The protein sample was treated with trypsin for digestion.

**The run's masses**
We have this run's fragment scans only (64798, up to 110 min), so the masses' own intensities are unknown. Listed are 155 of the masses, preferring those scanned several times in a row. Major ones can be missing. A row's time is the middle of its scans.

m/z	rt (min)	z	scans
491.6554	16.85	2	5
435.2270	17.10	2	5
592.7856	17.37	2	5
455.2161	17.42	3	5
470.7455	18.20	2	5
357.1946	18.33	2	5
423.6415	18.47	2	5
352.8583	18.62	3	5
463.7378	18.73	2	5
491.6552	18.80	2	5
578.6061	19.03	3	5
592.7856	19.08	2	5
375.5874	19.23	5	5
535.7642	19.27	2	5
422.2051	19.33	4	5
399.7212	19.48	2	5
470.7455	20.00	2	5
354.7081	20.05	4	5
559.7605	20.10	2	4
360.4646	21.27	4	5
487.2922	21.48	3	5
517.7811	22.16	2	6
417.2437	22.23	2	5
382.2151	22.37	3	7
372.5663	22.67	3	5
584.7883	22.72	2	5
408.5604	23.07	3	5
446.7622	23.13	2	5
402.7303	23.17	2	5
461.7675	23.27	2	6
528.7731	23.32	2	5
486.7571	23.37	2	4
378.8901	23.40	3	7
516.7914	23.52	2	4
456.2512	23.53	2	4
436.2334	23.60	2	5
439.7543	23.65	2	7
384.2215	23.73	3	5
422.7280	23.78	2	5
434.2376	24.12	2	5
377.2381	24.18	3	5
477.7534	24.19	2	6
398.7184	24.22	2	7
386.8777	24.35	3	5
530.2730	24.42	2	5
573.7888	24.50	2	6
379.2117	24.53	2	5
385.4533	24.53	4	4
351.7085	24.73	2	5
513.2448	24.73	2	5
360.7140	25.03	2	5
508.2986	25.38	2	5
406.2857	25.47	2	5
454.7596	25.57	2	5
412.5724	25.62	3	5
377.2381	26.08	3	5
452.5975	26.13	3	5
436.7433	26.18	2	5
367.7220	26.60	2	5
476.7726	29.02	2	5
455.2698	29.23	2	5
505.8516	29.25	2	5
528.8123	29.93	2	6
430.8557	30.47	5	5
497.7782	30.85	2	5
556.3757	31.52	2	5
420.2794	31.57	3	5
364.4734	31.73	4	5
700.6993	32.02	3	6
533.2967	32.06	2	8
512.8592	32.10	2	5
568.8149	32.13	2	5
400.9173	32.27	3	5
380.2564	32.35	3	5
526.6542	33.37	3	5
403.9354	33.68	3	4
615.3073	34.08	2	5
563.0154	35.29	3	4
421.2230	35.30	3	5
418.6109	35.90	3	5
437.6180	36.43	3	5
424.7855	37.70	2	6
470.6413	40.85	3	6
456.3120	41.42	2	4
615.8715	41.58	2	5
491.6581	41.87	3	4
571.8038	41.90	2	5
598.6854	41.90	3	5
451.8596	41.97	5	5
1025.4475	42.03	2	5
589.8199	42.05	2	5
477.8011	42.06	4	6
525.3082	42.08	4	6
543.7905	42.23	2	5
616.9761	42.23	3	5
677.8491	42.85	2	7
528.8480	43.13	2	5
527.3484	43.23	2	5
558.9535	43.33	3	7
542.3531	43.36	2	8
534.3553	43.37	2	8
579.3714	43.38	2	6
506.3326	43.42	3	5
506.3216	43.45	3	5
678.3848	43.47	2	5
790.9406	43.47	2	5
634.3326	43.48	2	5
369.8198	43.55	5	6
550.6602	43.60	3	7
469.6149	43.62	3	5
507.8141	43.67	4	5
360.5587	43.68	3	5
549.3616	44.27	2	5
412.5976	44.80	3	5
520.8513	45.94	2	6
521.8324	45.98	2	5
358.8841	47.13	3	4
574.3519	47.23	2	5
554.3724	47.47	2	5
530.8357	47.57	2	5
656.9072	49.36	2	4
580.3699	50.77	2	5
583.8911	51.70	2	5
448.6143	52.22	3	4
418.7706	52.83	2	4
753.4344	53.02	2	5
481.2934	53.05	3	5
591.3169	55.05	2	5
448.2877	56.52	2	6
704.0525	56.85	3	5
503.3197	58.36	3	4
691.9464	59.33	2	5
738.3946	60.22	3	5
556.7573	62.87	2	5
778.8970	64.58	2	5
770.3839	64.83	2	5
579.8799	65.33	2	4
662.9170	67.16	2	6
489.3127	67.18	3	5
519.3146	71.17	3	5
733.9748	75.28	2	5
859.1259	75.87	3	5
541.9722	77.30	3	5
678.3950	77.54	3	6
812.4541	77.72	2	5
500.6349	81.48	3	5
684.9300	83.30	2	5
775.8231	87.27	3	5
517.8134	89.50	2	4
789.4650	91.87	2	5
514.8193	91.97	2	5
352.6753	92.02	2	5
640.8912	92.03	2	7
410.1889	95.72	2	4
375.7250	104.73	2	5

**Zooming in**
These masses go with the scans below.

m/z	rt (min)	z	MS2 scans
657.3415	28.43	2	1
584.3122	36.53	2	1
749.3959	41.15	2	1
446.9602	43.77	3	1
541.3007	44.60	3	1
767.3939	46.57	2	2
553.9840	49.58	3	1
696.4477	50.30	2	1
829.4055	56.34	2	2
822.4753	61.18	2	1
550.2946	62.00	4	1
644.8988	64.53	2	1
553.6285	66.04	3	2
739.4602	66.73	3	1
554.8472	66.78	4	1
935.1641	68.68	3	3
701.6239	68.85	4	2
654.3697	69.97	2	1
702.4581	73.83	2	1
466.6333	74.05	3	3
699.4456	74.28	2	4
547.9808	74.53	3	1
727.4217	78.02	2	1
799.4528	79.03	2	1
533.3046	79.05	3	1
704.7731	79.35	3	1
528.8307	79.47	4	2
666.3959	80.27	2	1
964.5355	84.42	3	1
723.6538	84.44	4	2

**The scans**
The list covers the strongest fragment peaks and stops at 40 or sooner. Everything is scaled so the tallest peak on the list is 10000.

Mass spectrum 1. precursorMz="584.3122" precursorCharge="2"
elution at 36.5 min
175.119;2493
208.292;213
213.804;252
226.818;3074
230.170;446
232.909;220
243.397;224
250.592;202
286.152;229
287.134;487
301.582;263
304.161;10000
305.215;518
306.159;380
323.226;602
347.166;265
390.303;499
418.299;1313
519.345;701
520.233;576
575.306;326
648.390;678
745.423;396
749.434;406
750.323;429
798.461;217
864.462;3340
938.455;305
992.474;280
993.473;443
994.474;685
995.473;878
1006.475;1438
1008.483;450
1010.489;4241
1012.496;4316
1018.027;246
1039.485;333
Ions assigned: 175.119 y1 +R; 304.161 y2 +Q(+0.98); 520.233 y4 +TD; 750.323 y6 +TE; 418.299 b1 +(+304.21)-L; 519.345 b2 +T; 648.390 b3 +E; 749.434 b4 +T; 864.462 b5 +D; 286.152 y2-H2O; 287.134 y2-NH3; 390.303 a1; 575.306 p-H2O++; 305.215 tag ion
Likeliest peptide: (+304.21)-LTETDQ(+0.98)R (confident)

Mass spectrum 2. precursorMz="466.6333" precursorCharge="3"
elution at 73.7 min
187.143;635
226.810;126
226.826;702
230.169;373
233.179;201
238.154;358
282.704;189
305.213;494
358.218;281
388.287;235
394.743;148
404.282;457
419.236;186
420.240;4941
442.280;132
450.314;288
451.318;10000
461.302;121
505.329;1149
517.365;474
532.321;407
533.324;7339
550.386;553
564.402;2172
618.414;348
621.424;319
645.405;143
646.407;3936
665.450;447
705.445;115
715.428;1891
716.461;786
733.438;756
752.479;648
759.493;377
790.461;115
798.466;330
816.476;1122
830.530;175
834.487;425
Ions assigned: 451.318 y1 +K(+304.21); 564.402 y2 +I; 282.704 y2++; 665.450 y3 +T; 752.479 y4 +S; 420.240 b1 +(+304.21)-D; 533.324 b2 +I; 646.407 b3 +L; 733.438 b4 +S; 834.487 b5 +T; 715.428 b4-H2O; 816.476 b5-H2O; 505.329 a2; 618.414 a3; 705.445 a4; 305.213 tag ion
Likeliest peptide: (+304.21)-DILSTIK(+304.21) (probable)

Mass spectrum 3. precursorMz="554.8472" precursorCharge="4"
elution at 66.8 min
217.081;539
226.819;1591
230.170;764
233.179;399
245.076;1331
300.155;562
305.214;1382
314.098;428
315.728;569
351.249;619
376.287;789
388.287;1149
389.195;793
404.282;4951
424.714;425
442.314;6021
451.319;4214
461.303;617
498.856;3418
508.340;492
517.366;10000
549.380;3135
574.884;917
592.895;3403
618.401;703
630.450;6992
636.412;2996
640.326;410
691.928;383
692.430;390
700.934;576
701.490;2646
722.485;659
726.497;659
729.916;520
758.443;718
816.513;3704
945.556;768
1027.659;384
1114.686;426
Ions assigned: 451.319 y1 +K(+304.21); 442.314 y2++ +K(+304.21); 498.856 y3++ +I; 549.380 y4++ +T; 592.895 y5++ +S; 636.412 y6++ +S; 700.934 y7++ +E; 758.443 y8++ +D; 404.282 b1 +(+304.21)-V; 517.366 b2 +L; 630.450 b3 +L; 701.490 b4 +A; 816.513 b5 +D; 945.556 b6 +E; 691.928 y7-H2O++; 376.287 a1; 217.081 int(ES); 245.076 int(DE); 300.155 int(LAD); 305.214 tag ion; 692.430 y7-H2O++ 13C
Likeliest peptide: (+304.21)-VLLADESSTIK(+304.21)K(+304.21) (confident)

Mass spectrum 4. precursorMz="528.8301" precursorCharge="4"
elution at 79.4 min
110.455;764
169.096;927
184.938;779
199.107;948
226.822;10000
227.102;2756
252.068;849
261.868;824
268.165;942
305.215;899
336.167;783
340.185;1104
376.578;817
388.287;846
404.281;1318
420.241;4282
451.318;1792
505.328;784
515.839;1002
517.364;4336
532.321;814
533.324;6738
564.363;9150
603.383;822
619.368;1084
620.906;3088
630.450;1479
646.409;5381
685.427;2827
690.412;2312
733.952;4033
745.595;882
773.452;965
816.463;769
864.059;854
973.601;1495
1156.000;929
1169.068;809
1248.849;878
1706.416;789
Ions assigned: 451.318 y1 +K(+304.21); 515.839 y6++; 564.363 y7++ +P; 376.578 y7+++; 620.906 y8++ +L; 685.427 y9++ +E; 733.952 y10++ +P; 420.241 b1 +(+304.21)-D; 533.324 b2 +L; 646.409 b3 +L; 505.328 a2; 199.107 int(PE-CO); 227.102 int(PE); 340.185 int(LPE); 305.215 tag ion
Likeliest peptide: (+304.21)-DLLPELPVQPVRK(+304.21) (confident)

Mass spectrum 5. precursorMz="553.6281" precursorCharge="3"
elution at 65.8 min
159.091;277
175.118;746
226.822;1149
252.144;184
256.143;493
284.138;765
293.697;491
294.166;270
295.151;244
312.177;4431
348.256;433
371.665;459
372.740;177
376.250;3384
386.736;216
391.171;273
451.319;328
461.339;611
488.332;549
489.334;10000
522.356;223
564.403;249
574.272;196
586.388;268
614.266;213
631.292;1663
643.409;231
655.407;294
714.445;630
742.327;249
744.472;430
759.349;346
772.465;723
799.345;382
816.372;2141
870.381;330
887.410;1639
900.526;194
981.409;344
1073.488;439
Ions assigned: 175.118 y1 +R; 312.177 y2 +H; 574.272 y4 +FD; 631.292 y5 +G; 759.349 y6 +Q; 816.372 y7 +G; 887.410 y8 +A; 1073.488 y9 +W; 376.250 b1 +(+304.21)-A; 489.334 b2 +L; 586.388 b3 +P; 772.465 b4 +W; 900.526 b6 +AG; 294.166 y2-H2O; 295.151 y2-NH3; 614.266 y5-NH3; 742.327 y6-NH3; 371.665 y6-NH3++; 799.345 y7-NH3; 870.381 y8-NH3; 348.256 a1; 461.339 a2; 744.472 a4; 256.143 int(PW-CO); 284.138 int(PW); 159.091 imm(W)
Likeliest peptide: (+304.21)-ALPWAGQGFDHR (confident)

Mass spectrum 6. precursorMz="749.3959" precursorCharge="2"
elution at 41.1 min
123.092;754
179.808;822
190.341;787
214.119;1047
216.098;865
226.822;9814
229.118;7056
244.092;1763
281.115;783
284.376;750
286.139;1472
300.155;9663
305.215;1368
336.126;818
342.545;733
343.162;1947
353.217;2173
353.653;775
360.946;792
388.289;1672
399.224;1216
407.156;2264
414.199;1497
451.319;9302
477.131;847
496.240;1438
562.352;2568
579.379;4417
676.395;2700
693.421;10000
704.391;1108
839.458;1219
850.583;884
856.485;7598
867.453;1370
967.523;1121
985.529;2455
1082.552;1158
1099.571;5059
Ions assigned: 451.319 y1 +K(+304.21); 579.379 y2 +Q; 693.421 y3 +N; 856.485 y4 +Y; 985.529 y5 +E; 1099.571 y6 +N; 229.118 b2 +ID; 300.155 b3 +A; 399.224 b4 +V; 562.352 y2-NH3; 676.395 y3-NH3; 839.458 y4-NH3; 967.523 y5-H2O; 1082.552 y6-NH3; 496.240 b5-NH3; 214.119 int(VN); 216.098 int(NE-CO); 244.092 int(NE); 286.139 int(DAV); 343.162 int(VNE); 407.156 int(NEY); 414.199 int(AVNE); 305.215 tag ion
Likeliest peptide: IDAVNEYNQK(+304.21) (confident)

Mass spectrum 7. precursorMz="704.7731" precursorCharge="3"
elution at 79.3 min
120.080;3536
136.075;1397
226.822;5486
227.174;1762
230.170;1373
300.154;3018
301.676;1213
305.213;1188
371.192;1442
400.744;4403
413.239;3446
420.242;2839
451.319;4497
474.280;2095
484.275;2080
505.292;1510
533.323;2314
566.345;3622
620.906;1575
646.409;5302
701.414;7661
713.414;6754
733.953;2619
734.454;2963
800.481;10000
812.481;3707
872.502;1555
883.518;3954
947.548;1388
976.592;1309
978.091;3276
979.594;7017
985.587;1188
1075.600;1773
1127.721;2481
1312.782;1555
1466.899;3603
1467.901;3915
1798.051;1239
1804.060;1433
The same neutral mass as scan 4, in a different charge state and at about the same time. Recurring here: that scan's b1, b2, b3, y1, y8++ and y10++.
Ions assigned: 451.319 y1 +K(+304.21); 1127.721 y7; 620.906 y8++ +L; 1466.899 y10 +PE; 733.953 y10++; 420.242 b1 +(+304.21)-D; 533.323 b2 +L; 646.409 b3 +L; 872.502 b5 +PE; 985.587 b6 +L; 305.213 tag ion; 734.454 y10++ 13C; 1467.901 y10 13C
Likeliest peptide: (+304.21)-DLLPELPVQPVRK(+304.21) (confident)

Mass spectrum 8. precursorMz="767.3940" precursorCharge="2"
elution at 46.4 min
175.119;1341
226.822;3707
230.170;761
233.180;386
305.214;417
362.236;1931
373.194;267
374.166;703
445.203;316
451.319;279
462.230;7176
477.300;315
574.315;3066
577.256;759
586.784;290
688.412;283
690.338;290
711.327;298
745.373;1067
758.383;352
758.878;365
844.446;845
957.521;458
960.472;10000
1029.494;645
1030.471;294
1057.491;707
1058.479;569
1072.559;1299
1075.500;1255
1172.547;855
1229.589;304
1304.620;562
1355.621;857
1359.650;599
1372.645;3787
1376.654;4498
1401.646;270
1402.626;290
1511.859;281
Ions assigned: 175.119 y1 +R; 462.230 y4 +ASE; 577.256 y5 +D; 690.338 y6 +L; 960.472 y9 +GNV; 1075.500 y10 +D; 1172.547 y11 +P; 586.784 y11++; 362.236 b1 +(+304.21)-G; 574.315 b3 +PD; 745.373 b5 +GN; 844.446 b6 +V; 1072.559 b8 +LD; 374.166 y3-NH3; 445.203 y4-NH3; 1057.491 y10-H2O; 1058.479 y10-NH3; 758.383 p-H2O++; 758.878 p-NH3++; 305.214 tag ion
Likeliest peptide: (+304.21)-GPDGNVLDASER (confident)

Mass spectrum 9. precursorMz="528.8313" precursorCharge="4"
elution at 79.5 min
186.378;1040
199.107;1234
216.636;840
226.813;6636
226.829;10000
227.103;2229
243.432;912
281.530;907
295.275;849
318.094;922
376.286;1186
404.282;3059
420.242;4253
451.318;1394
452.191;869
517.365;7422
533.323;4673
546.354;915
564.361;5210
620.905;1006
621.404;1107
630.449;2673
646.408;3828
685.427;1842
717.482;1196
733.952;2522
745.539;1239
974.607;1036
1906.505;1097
Same neutral mass as scan 7, in a different charge state and at about the same time. Shared peaks include scan 7's b1, b2, b3, y1, y8++ and y10++.
Ions assigned: 451.318 y1 +K(+304.21); 564.361 y7++; 620.905 y8++ +L; 685.427 y9++ +E; 733.952 y10++ +P; 420.242 b1 +(+304.21)-D; 533.323 b2 +L; 646.408 b3 +L; 621.404 y8++ 13C
Likeliest peptide: (+304.21)-DLLPELPVQPVRK(+304.21) (confident)

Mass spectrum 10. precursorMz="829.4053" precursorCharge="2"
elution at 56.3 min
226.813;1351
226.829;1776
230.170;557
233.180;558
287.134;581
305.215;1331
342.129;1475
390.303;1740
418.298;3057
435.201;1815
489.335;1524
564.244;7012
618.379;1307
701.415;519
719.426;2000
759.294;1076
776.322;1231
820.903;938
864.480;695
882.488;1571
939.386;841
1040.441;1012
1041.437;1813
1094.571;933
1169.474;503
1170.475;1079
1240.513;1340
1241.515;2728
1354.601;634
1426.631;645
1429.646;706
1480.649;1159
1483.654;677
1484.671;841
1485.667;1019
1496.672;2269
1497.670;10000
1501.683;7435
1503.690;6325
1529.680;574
Ions assigned: 435.201 y3 +MER; 564.244 y4 +E; 776.322 y6 +PD; 939.386 y7 +Y; 1040.441 y8 +T; 1169.474 y9 +E; 1240.513 y10 +A; 418.298 b1 +(+304.21)-L; 489.335 b2 +A; 618.379 b3 +E; 719.426 b4 +T; 882.488 b5 +Y; 1094.571 b7 +PD; 287.134 y2-NH3; 759.294 y6-NH3; 701.415 b4-H2O; 864.480 b5-H2O; 390.303 a1; 342.129 int(PDE); 305.215 tag ion
Likeliest peptide: (+304.21)-LAETYPDEMER (confident)

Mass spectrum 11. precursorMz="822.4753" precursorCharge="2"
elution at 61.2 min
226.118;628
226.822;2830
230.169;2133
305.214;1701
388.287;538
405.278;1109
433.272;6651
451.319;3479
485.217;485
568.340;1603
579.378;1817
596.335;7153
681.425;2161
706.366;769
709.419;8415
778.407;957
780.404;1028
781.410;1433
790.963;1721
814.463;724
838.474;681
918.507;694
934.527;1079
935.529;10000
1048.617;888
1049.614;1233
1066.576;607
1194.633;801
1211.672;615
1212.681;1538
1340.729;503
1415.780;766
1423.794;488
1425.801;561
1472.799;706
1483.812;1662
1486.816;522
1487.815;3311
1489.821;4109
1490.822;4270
Ions assigned: 451.319 y1 +K(+304.21); 579.378 y2 +Q; 838.474 y4 +QM; 935.529 y5 +P; 1048.617 y6 +L; 1211.672 y7 +Y; 433.272 b1 +(+304.21)-Q; 596.335 b2 +Y; 709.419 b3 +L; 934.527 b5 +PQ; 918.507 y5-NH3; 405.278 a1; 568.340 a2; 681.425 a3; 226.118 int(PQ); 485.217 int(PQMQ); 305.214 tag ion
Likeliest peptide: (+304.21)-QYLPQMQK(+304.21) (confident)

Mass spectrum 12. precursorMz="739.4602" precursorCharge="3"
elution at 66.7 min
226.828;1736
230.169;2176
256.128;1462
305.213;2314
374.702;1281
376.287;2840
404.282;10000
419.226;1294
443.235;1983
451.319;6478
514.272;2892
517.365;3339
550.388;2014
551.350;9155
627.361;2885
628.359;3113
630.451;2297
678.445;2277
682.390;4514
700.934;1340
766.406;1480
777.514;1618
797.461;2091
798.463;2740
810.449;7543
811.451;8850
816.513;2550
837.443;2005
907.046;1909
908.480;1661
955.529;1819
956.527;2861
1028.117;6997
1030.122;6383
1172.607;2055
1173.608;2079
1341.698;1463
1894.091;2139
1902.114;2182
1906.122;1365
The same neutral mass as scan 3, in a different charge state and at about the same time. The peaks in common include scan 3's b1, b2, b3, b5, y1 and y7++.
Ions assigned: 451.319 y1 +K(+304.21); 700.934 y7++; 907.046 y11++; 404.282 b1 +(+304.21)-V; 517.365 b2 +L; 630.451 b3 +L; 816.513 b5 +AD; 376.287 a1; 305.213 tag ion
Likeliest peptide: (+304.21)-VLLADESSTIK(+304.21)K(+304.21) (probable)

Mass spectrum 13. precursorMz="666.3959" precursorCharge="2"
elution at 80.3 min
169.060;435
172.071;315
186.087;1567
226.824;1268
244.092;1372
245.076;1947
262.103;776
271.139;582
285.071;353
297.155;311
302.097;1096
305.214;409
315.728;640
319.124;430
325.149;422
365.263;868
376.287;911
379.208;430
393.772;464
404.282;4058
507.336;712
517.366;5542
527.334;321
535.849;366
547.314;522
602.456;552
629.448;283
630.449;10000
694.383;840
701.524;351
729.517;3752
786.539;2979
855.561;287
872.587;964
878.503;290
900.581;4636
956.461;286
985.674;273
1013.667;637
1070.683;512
Ions assigned: 262.103 y2 +QD; 319.124 y3 +G; 404.282 b1 +(+304.21)-V; 517.366 b2 +I; 630.449 b3 +L; 729.517 b4 +V; 786.539 b5 +G; 900.581 b6 +N; 1013.667 b7 +L; 1070.683 b8 +G; 244.092 y2-H2O; 245.076 y2-NH3; 302.097 y3-NH3; 376.287 a1; 602.456 a3; 701.524 a4; 872.587 a6; 985.674 a7; 172.071 int(GN); 186.087 int(GQ); 271.139 int(VGN); 305.214 tag ion
Likeliest peptide: (+304.21)-VILVGNLGQD (confident)

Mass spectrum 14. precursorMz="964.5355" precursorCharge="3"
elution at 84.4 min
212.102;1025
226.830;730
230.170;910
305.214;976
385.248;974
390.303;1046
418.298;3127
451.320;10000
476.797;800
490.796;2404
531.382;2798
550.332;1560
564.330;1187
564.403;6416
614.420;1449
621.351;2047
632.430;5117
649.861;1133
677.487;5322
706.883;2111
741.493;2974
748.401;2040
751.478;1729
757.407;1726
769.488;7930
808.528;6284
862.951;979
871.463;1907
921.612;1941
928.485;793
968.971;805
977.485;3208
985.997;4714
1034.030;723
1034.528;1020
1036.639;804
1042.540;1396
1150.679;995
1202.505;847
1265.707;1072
Ions assigned: 451.320 y1 +K(+304.21); 564.403 y2 +I; 677.487 y3 +L; 808.528 y4 +M; 921.612 y5 +I; 1036.639 y6 +D; 1150.679 y7 +N; 1265.707 y8 +D; 418.298 b1 +(+304.21)-I; 531.382 b2 +I; 632.430 b3 +T; 769.488 b4 +H; 385.248 b4++; 490.796 b6++ +PN; 564.330 b7++ +F; 621.351 b8++ +N; 649.861 b9++ +G; 706.883 b10++ +N; 757.407 b11++ +T; 871.463 b13++ +LD; 928.485 b14++ +N; 985.997 b15++ +D; 1042.540 b16++ +I; 614.420 b3-H2O; 751.478 b4-H2O; 748.401 b11-H2O++; 862.951 b13-NH3++; 977.485 b15-NH3++; 1034.030 b16-NH3++; 390.303 a1; 741.493 a4; 212.102 int(PN); 305.214 tag ion; 1034.528 b16-NH3++ 13C
Likeliest peptide: (+304.21)-IITHPNFNGNTLDNDIMLIK(+304.21) (confident)

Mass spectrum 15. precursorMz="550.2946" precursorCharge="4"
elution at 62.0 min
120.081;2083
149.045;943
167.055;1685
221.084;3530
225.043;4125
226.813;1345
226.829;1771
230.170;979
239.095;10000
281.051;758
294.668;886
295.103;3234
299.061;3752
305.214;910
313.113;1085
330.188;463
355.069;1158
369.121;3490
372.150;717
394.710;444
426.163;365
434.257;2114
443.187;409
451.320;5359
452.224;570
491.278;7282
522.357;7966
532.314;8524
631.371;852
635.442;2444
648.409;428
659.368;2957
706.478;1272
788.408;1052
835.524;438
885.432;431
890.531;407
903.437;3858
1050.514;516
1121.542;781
Ions assigned: 451.320 y1 +K(+304.21); 522.357 y2 +A; 635.442 y3 +I; 706.478 y4 +A; 835.524 y5 +E; 434.257 b1 +(+304.21)-E; 491.278 b2 +G; 659.368 b4 +PA; 788.408 b5 +E; 903.437 b6 +D; 1050.514 b7 +F; 1121.542 b8 +A; 885.432 b6-H2O; 631.371 a4; 372.150 int(NQE); 443.187 int(ANQE); 120.081 imm(F); 305.214 tag ion
Likeliest peptide: (+304.21)-EGPAEDFANQEAIAK(+304.21) (confident)

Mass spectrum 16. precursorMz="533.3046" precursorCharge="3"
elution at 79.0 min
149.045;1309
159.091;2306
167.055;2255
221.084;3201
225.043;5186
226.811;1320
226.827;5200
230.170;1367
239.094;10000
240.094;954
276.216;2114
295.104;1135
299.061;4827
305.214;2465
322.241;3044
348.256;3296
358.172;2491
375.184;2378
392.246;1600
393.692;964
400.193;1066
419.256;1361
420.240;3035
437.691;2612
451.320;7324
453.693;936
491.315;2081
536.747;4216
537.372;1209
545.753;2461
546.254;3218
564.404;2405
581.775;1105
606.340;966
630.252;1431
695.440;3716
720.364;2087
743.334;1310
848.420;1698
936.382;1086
Ions assigned: 451.320 y1 +K(+304.21); 564.404 y2 +I; 419.256 b1 +(+304.21)-N; 720.364 b3 +WD; 848.420 b4 +Q; 159.091 imm(W); 305.214 tag ion
Likeliest peptide: (+304.21)-NWDQWIK(+304.21) (confident)

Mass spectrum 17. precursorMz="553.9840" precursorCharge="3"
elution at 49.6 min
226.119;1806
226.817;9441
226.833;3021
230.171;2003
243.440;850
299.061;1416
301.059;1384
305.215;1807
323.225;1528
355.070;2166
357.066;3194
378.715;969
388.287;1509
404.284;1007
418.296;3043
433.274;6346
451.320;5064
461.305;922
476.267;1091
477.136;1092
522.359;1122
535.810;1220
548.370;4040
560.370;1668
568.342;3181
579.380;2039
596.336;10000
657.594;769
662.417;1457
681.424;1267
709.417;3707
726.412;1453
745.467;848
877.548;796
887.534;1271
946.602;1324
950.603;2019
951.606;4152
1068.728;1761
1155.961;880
Relative to scan 11, this peptide measures about 15.99 Da heavier. Shared peaks include that scan's b1, b2, b3, y1 and y2.
Ions assigned: 451.320 y1 +K(+304.21); 579.380 y2 +Q; 726.412 y3 +M(+15.99); 476.267 y5++ +PQ; 433.274 b1 +(+304.21)-Q; 596.336 b2 +Y; 709.417 b3 +L; 662.417 y3-CH4SO; 568.342 a2; 681.424 a3; 305.215 tag ion
Likeliest peptide: (+304.21)-QYLPQM(+15.99)QK(+304.21) (confident)

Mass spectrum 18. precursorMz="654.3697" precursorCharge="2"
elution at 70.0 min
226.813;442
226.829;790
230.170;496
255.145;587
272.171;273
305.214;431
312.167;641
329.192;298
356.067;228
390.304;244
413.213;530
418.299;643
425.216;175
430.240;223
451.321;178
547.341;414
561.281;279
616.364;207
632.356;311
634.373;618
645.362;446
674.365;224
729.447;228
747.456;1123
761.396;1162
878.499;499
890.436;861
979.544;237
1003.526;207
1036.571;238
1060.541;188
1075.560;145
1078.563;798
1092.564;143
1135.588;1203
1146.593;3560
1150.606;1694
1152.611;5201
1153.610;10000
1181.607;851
Ions assigned: 272.171 y2 +PR; 329.192 y3 +G; 430.240 y4 +T; 561.281 y5 +M; 674.365 y6 +L; 761.396 y7 +S; 890.436 y8 +E; 418.299 b1 +(+304.21)-L; 547.341 b2 +E; 634.373 b3 +S; 747.456 b4 +L; 878.499 b5 +M; 979.544 b6 +T; 1036.571 b7 +G; 255.145 y2-NH3; 312.167 y3-NH3; 413.213 y4-NH3; 616.364 b3-H2O; 729.447 b4-H2O; 390.304 a1; 645.362 p-H2O++; 305.214 tag ion
Likeliest peptide: (+304.21)-LESLMTGPR (confident)

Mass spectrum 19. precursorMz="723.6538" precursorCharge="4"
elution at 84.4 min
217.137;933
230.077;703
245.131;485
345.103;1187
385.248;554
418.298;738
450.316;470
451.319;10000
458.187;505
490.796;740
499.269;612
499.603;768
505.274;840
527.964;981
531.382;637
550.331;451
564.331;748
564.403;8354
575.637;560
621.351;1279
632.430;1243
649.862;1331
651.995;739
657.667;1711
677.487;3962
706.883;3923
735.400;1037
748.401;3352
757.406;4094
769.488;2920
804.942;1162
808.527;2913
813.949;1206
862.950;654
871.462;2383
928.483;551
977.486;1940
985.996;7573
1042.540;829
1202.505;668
The same neutral mass as scan 14, in a different charge state and at about the same time. The peaks in common include that scan's b13++, b14++, b15++, b16++, y1, y2, y3 and y4.
Ions assigned: 451.319 y1 +K(+304.21); 564.403 y2 +I; 677.487 y3 +L; 808.527 y4 +M; 418.298 b1 +(+304.21)-I; 531.382 b2 +I; 632.430 b3 +T; 769.488 b4 +H; 385.248 b4++; 490.796 b6++ +PN; 564.331 b7++ +F; 621.351 b8++ +N; 649.862 b9++ +G; 706.883 b10++ +N; 757.406 b11++ +T; 813.949 b12++ +L; 871.462 b13++ +D; 928.483 b14++ +N; 985.996 b15++ +D; 1042.540 b16++ +I; 748.401 b11-H2O++; 804.942 b12-H2O++; 862.950 b13-NH3++; 977.486 b15-NH3++; 217.137 int(IM-CO); 230.077 int(DN); 245.131 int(IM); 345.103 int(DND); 458.187 int(LDND)
Likeliest peptide: (+304.21)-IITHPNFNGNTLDNDIMLIK(+304.21) (confident)

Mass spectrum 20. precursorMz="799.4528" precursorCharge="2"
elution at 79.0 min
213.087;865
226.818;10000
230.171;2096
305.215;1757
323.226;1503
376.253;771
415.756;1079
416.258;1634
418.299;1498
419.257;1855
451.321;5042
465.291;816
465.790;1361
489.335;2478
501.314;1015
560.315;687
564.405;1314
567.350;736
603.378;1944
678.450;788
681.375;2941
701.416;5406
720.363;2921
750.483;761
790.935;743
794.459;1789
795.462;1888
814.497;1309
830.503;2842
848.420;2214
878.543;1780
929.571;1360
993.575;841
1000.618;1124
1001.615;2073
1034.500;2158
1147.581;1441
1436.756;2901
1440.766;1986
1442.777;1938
The same neutral mass as scan 16, at another charge and at about the same time. The peaks in common include that scan's b1, b3, b4, y1 and y2.
Ions assigned: 451.321 y1 +K(+304.21); 564.405 y2 +I; 750.483 y3 +W; 878.543 y4 +Q; 993.575 y5 +D; 419.257 b1 +(+304.21)-N; 720.363 b3 +WD; 848.420 b4 +Q; 1034.500 b5 +W; 1147.581 b6 +I; 790.935 p-NH3++; 305.215 tag ion
Likeliest peptide: (+304.21)-NWDQWIK(+304.21) (confident)

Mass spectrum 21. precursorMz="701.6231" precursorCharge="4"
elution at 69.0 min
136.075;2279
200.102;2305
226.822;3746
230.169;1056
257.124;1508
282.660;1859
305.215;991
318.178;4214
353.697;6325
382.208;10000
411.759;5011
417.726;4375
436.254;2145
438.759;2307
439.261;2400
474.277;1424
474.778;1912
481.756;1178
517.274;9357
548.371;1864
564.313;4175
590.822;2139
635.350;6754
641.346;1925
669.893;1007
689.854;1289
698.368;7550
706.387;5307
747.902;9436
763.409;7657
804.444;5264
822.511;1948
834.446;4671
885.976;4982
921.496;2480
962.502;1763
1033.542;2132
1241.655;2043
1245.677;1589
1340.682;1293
Ions assigned: 822.511 y5; 411.759 y5++; 590.822 y8++ +GWN(+0.98); 641.346 y9++ +T; 698.368 y10++ +N; 747.902 y11++ +V; 804.444 y12++ +L; 885.976 y13++ +Y; 921.496 y14++ +A; 436.254 b1 +(+304.21)-M; 564.313 b2 +Q; 635.350 b3 +A; 706.387 b4 +A; 763.409 b5 +G; 834.446 b6 +A; 962.502 b7 +Q; 1033.542 b8 +A; 689.854 y10-NH3++; 200.102 int(QA); 257.124 int(GAQ); 136.075 imm(Y); 305.215 tag ion
Likeliest peptide: (+304.21)-MQAAGAQAYLVNTGWN(+0.98)GTGK(+304.21)R (confident)

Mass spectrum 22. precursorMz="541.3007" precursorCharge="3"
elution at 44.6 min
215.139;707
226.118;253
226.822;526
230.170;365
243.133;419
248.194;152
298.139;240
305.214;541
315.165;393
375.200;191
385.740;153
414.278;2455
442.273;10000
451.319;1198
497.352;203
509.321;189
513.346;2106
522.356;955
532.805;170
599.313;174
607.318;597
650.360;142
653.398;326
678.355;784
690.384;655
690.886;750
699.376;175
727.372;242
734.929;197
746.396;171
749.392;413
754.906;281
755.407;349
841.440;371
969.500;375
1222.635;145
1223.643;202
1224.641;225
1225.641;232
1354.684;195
Ions assigned: 451.319 y1 +K(+304.21); 522.356 y2 +A; 653.398 y3 +M; 690.384 y9++; 754.906 y10++ +E; 243.133 b2 +LE; 841.440 b7; 969.500 b8 +Q; 746.396 y10-NH3++; 215.139 a2; 305.214 tag ion; 690.886 y9++ 13C; 755.407 y10++ 13C
Likeliest peptide: LEALREEQMAK(+304.21) (confident)

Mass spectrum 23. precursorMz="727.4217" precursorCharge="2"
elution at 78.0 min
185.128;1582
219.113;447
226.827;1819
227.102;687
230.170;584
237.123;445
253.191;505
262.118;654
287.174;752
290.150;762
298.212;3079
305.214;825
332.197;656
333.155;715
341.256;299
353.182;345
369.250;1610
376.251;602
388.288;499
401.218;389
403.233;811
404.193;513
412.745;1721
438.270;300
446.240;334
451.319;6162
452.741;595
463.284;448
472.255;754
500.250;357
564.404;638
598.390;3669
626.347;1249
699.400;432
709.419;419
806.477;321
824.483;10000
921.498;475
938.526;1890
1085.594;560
Ions assigned: 451.319 y1 +K(+304.21); 598.390 y2 +F; 824.483 y4 +PE; 938.526 y5 +N; 1085.594 y6 +F; 185.128 b2 +AL; 298.212 b3 +I; 369.250 b4 +A; 709.419 y3-H2O; 806.477 y4-H2O; 921.498 y5-NH3; 341.256 a4; 219.113 int(AF); 227.102 int(PE); 262.118 int(FN); 332.197 int(IAF); 333.155 int(AFN); 446.240 int(IAFN); 305.214 tag ion
Likeliest peptide: ALIAFNPEFK(+304.21) (confident)

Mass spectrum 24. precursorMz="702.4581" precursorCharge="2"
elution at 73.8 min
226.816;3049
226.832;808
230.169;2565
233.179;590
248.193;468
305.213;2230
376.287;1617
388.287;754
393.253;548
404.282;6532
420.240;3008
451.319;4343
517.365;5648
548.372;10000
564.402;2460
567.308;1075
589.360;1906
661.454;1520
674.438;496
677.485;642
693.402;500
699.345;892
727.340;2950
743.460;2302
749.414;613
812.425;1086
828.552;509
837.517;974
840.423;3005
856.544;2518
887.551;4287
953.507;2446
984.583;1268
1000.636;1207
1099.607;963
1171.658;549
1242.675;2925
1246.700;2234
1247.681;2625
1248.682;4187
Ions assigned: 451.319 y1 +K(+304.21); 548.372 y2 +P; 661.454 y3 +I; 887.551 y5 +PE; 1000.636 y6 +L; 404.282 b1 +(+304.21)-V; 517.365 b2 +L; 743.460 b4 +PE; 856.544 b5 +I; 376.287 a1; 828.552 a5; 305.213 tag ion
Likeliest peptide: (+304.21)-VLPEIPK(+304.21) (confident)

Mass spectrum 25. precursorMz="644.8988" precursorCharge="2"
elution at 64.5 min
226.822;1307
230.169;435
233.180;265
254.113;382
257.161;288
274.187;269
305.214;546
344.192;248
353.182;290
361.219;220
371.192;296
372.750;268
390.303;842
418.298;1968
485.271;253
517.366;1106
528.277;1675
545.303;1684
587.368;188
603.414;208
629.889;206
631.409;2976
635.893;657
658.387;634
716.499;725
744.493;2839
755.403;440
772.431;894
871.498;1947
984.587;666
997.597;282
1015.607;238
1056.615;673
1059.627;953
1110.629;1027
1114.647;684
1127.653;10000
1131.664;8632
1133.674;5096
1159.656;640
Ions assigned: 274.187 y2 +VR; 361.219 y3 +S; 545.303 y5 +PS; 658.387 y6 +I; 772.431 y7 +N; 871.498 y8 +V; 418.298 b1 +(+304.21)-L; 517.366 b2 +V; 631.409 b3 +N; 744.493 b4 +I; 1015.607 b7 +PSS; 257.161 y2-NH3; 344.192 y3-NH3; 528.277 y5-NH3; 755.403 y7-NH3; 997.597 b7-H2O; 390.303 a1; 603.414 a3; 716.499 a4; 635.893 p-H2O++; 371.192 int(PSSV); 305.214 tag ion
Likeliest peptide: (+304.21)-LVNIPSSVR (probable); else (+304.21)-IVNIPSSVR (unlikely)
The I/L forms fit the peaks equally well.

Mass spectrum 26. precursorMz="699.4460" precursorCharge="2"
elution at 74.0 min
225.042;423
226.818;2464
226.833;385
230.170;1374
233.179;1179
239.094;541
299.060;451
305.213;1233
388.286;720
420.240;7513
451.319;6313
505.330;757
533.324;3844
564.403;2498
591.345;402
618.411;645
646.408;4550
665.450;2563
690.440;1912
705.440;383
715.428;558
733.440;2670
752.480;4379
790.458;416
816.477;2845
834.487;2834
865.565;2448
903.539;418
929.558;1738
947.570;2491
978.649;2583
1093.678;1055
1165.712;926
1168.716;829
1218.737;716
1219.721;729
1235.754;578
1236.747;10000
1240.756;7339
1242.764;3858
Same neutral mass as scan 2, in a different charge state and at about the same time. Recurring here: that scan's b2, b3, b4, b5, y1, y2, y3 and y4.
Ions assigned: 451.319 y1 +K(+304.21); 564.403 y2 +I; 665.450 y3 +T; 752.480 y4 +S; 865.565 y5 +L; 978.649 y6 +I; 420.240 b1 +(+304.21)-D; 533.324 b2 +I; 646.408 b3 +L; 733.440 b4 +S; 834.487 b5 +T; 947.570 b6 +I; 715.428 b4-H2O; 816.477 b5-H2O; 929.558 b6-H2O; 505.330 a2; 618.411 a3; 705.440 a4; 690.440 p-H2O++; 305.213 tag ion
Likeliest peptide: (+304.21)-DILSTIK(+304.21) (probable)

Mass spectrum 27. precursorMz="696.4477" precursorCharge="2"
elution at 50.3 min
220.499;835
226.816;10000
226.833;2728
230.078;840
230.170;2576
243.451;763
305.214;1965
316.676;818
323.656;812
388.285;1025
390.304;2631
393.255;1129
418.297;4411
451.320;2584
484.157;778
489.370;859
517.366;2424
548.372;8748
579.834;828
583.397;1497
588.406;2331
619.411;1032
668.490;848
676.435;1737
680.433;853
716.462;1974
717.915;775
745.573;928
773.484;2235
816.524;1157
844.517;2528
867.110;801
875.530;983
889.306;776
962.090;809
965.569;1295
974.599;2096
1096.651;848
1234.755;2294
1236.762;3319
Ions assigned: 451.320 y1 +K(+304.21); 548.372 y2 +P; 619.411 y3 +A; 676.435 y4 +G; 875.530 y6 +AQ; 974.599 y7 +V; 418.297 b1 +(+304.21)-I; 517.366 b2 +V; 588.406 b3 +A; 716.462 b4 +Q; 773.484 b5 +G; 844.517 b6 +A; 390.304 a1; 489.370 a2; 816.524 a6; 305.214 tag ion
Likeliest peptide: (+304.21)-IVAQGAPK(+304.21) (confident)

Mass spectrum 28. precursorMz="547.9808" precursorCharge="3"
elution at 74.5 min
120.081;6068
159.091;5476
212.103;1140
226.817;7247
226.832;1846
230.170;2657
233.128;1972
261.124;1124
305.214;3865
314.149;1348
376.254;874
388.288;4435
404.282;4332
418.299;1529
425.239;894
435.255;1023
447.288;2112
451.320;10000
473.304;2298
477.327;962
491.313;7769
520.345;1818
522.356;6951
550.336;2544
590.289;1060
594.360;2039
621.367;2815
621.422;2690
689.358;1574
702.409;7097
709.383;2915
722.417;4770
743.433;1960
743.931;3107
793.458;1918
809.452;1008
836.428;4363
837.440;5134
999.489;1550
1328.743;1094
Ions assigned: 550.336 y4; 621.367 y5 +A; 722.417 y6 +T; 793.458 y7 +A; 404.282 b1 +(+304.21)-V; 491.313 b2 +S; 702.409 b4 +PN; 473.304 b2-H2O; 120.081 imm(F); 305.214 tag ion
Likeliest peptide: (+304.21)-VSPNFATAYVIR (confident)

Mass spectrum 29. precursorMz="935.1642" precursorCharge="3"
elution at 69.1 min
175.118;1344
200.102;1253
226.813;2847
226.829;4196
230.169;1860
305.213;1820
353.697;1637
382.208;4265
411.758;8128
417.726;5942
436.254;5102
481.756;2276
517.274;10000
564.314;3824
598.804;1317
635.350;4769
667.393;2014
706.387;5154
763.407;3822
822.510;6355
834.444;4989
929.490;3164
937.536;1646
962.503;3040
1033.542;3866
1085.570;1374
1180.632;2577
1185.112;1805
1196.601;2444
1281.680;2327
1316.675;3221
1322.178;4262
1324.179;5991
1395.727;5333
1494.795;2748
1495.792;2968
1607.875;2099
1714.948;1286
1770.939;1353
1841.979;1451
The same neutral mass as scan 21, in a different charge state and at about the same time. Shared peaks include scan 21's b3, b4, b5, b6, b7, b8, y5 and y5++.
Ions assigned: 175.118 y1 +R; 822.510 y5; 411.758 y5++; 937.536 y6 +N(+0.98); 1180.632 y8 +GW; 1281.680 y9 +T; 1395.727 y10 +N; 1494.795 y11 +V; 1607.875 y12 +L; 1770.939 y13 +Y; 1841.979 y14 +A; 436.254 b1 +(+304.21)-M; 564.314 b2 +Q; 635.350 b3 +A; 706.387 b4 +A; 763.407 b5 +G; 834.444 b6 +A; 962.503 b7 +Q; 1033.542 b8 +A; 1196.601 b9 +Y; 929.490 p-NH3+++; 200.102 int(QA); 305.213 tag ion; 1495.792 y11 13C
Likeliest peptide: (+304.21)-MQAAGAQAYLVNTGWN(+0.98)GTGK(+304.21)R (confident)

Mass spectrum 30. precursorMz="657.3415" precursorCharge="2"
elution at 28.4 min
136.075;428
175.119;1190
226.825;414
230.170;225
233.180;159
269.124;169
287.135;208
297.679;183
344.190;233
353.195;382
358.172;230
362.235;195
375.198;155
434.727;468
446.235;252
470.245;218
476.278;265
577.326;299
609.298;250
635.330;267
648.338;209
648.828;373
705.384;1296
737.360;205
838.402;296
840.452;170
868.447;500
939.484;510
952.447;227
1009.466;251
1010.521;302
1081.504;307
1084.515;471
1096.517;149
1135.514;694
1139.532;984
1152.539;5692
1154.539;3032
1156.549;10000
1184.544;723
Ions assigned: 175.119 y1 +R; 375.198 y3 +AE; 446.235 y4 +A; 609.298 y5 +Y; 737.360 y6 +Q; 838.402 y7 +T; 952.447 y8 +N; 362.235 b1 +(+304.21)-G; 476.278 b2 +N; 577.326 b3 +T; 705.384 b4 +Q; 868.447 b5 +Y; 939.484 b6 +A; 1010.521 b7 +A; 287.135 y2-NH3; 358.172 y3-NH3; 840.452 a5; 648.338 p-H2O++; 648.828 p-NH3++; 136.075 imm(Y)
Likeliest peptide: (+304.21)-GNTQYAAER (confident)

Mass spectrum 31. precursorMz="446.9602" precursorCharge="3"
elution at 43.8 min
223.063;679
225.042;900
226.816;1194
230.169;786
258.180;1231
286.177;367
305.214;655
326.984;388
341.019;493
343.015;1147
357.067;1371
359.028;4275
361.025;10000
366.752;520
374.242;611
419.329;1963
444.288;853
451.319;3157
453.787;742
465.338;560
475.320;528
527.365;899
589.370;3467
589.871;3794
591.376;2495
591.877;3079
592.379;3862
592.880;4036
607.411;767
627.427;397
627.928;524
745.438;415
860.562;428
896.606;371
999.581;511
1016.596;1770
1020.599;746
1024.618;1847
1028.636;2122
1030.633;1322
Ions assigned: none
Likeliest peptide: unidentified

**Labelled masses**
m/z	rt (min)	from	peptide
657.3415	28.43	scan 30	(+304.21)-GNTQYAAER
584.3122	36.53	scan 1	(+304.21)-LTETDQ(+0.98)R
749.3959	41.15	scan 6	IDAVNEYNQK(+304.21)
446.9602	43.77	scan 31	unknown
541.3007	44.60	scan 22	LEALREEQMAK(+304.21)
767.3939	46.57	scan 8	(+304.21)-GPDGNVLDASER
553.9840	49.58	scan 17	(+304.21)-QYLPQM(+15.99)QK(+304.21)
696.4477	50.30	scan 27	(+304.21)-IVAQGAPK(+304.21)
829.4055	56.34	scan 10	(+304.21)-LAETYPDEMER
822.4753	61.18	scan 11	(+304.21)-QYLPQMQK(+304.21)
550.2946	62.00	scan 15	(+304.21)-EGPAEDFANQEAIAK(+304.21)
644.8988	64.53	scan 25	(+304.21)-LVNIPSSVR
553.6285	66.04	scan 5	(+304.21)-ALPWAGQGFDHR
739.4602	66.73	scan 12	(+304.21)-VLLADESSTIK(+304.21)K(+304.21)
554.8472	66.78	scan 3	(+304.21)-VLLADESSTIK(+304.21)K(+304.21)
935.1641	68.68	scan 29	(+304.21)-MQAAGAQAYLVNTGWN(+0.98)GTGK(+304.21)R
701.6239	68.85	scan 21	(+304.21)-MQAAGAQAYLVNTGWN(+0.98)GTGK(+304.21)R
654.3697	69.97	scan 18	(+304.21)-LESLMTGPR
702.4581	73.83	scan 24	(+304.21)-VLPEIPK(+304.21)
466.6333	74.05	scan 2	(+304.21)-DILSTIK(+304.21)
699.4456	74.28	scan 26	(+304.21)-DILSTIK(+304.21)
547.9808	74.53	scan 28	(+304.21)-VSPNFATAYVIR
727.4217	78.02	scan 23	ALIAFNPEFK(+304.21)
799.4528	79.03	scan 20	(+304.21)-NWDQWIK(+304.21)
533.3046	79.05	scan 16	(+304.21)-NWDQWIK(+304.21)
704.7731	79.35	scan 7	(+304.21)-DLLPELPVQPVRK(+304.21)
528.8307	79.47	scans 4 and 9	(+304.21)-DLLPELPVQPVRK(+304.21)
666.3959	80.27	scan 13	(+304.21)-VILVGNLGQD
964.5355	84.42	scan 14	(+304.21)-IITHPNFNGNTLDNDIMLIK(+304.21)
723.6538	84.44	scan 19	(+304.21)-IITHPNFNGNTLDNDIMLIK(+304.21)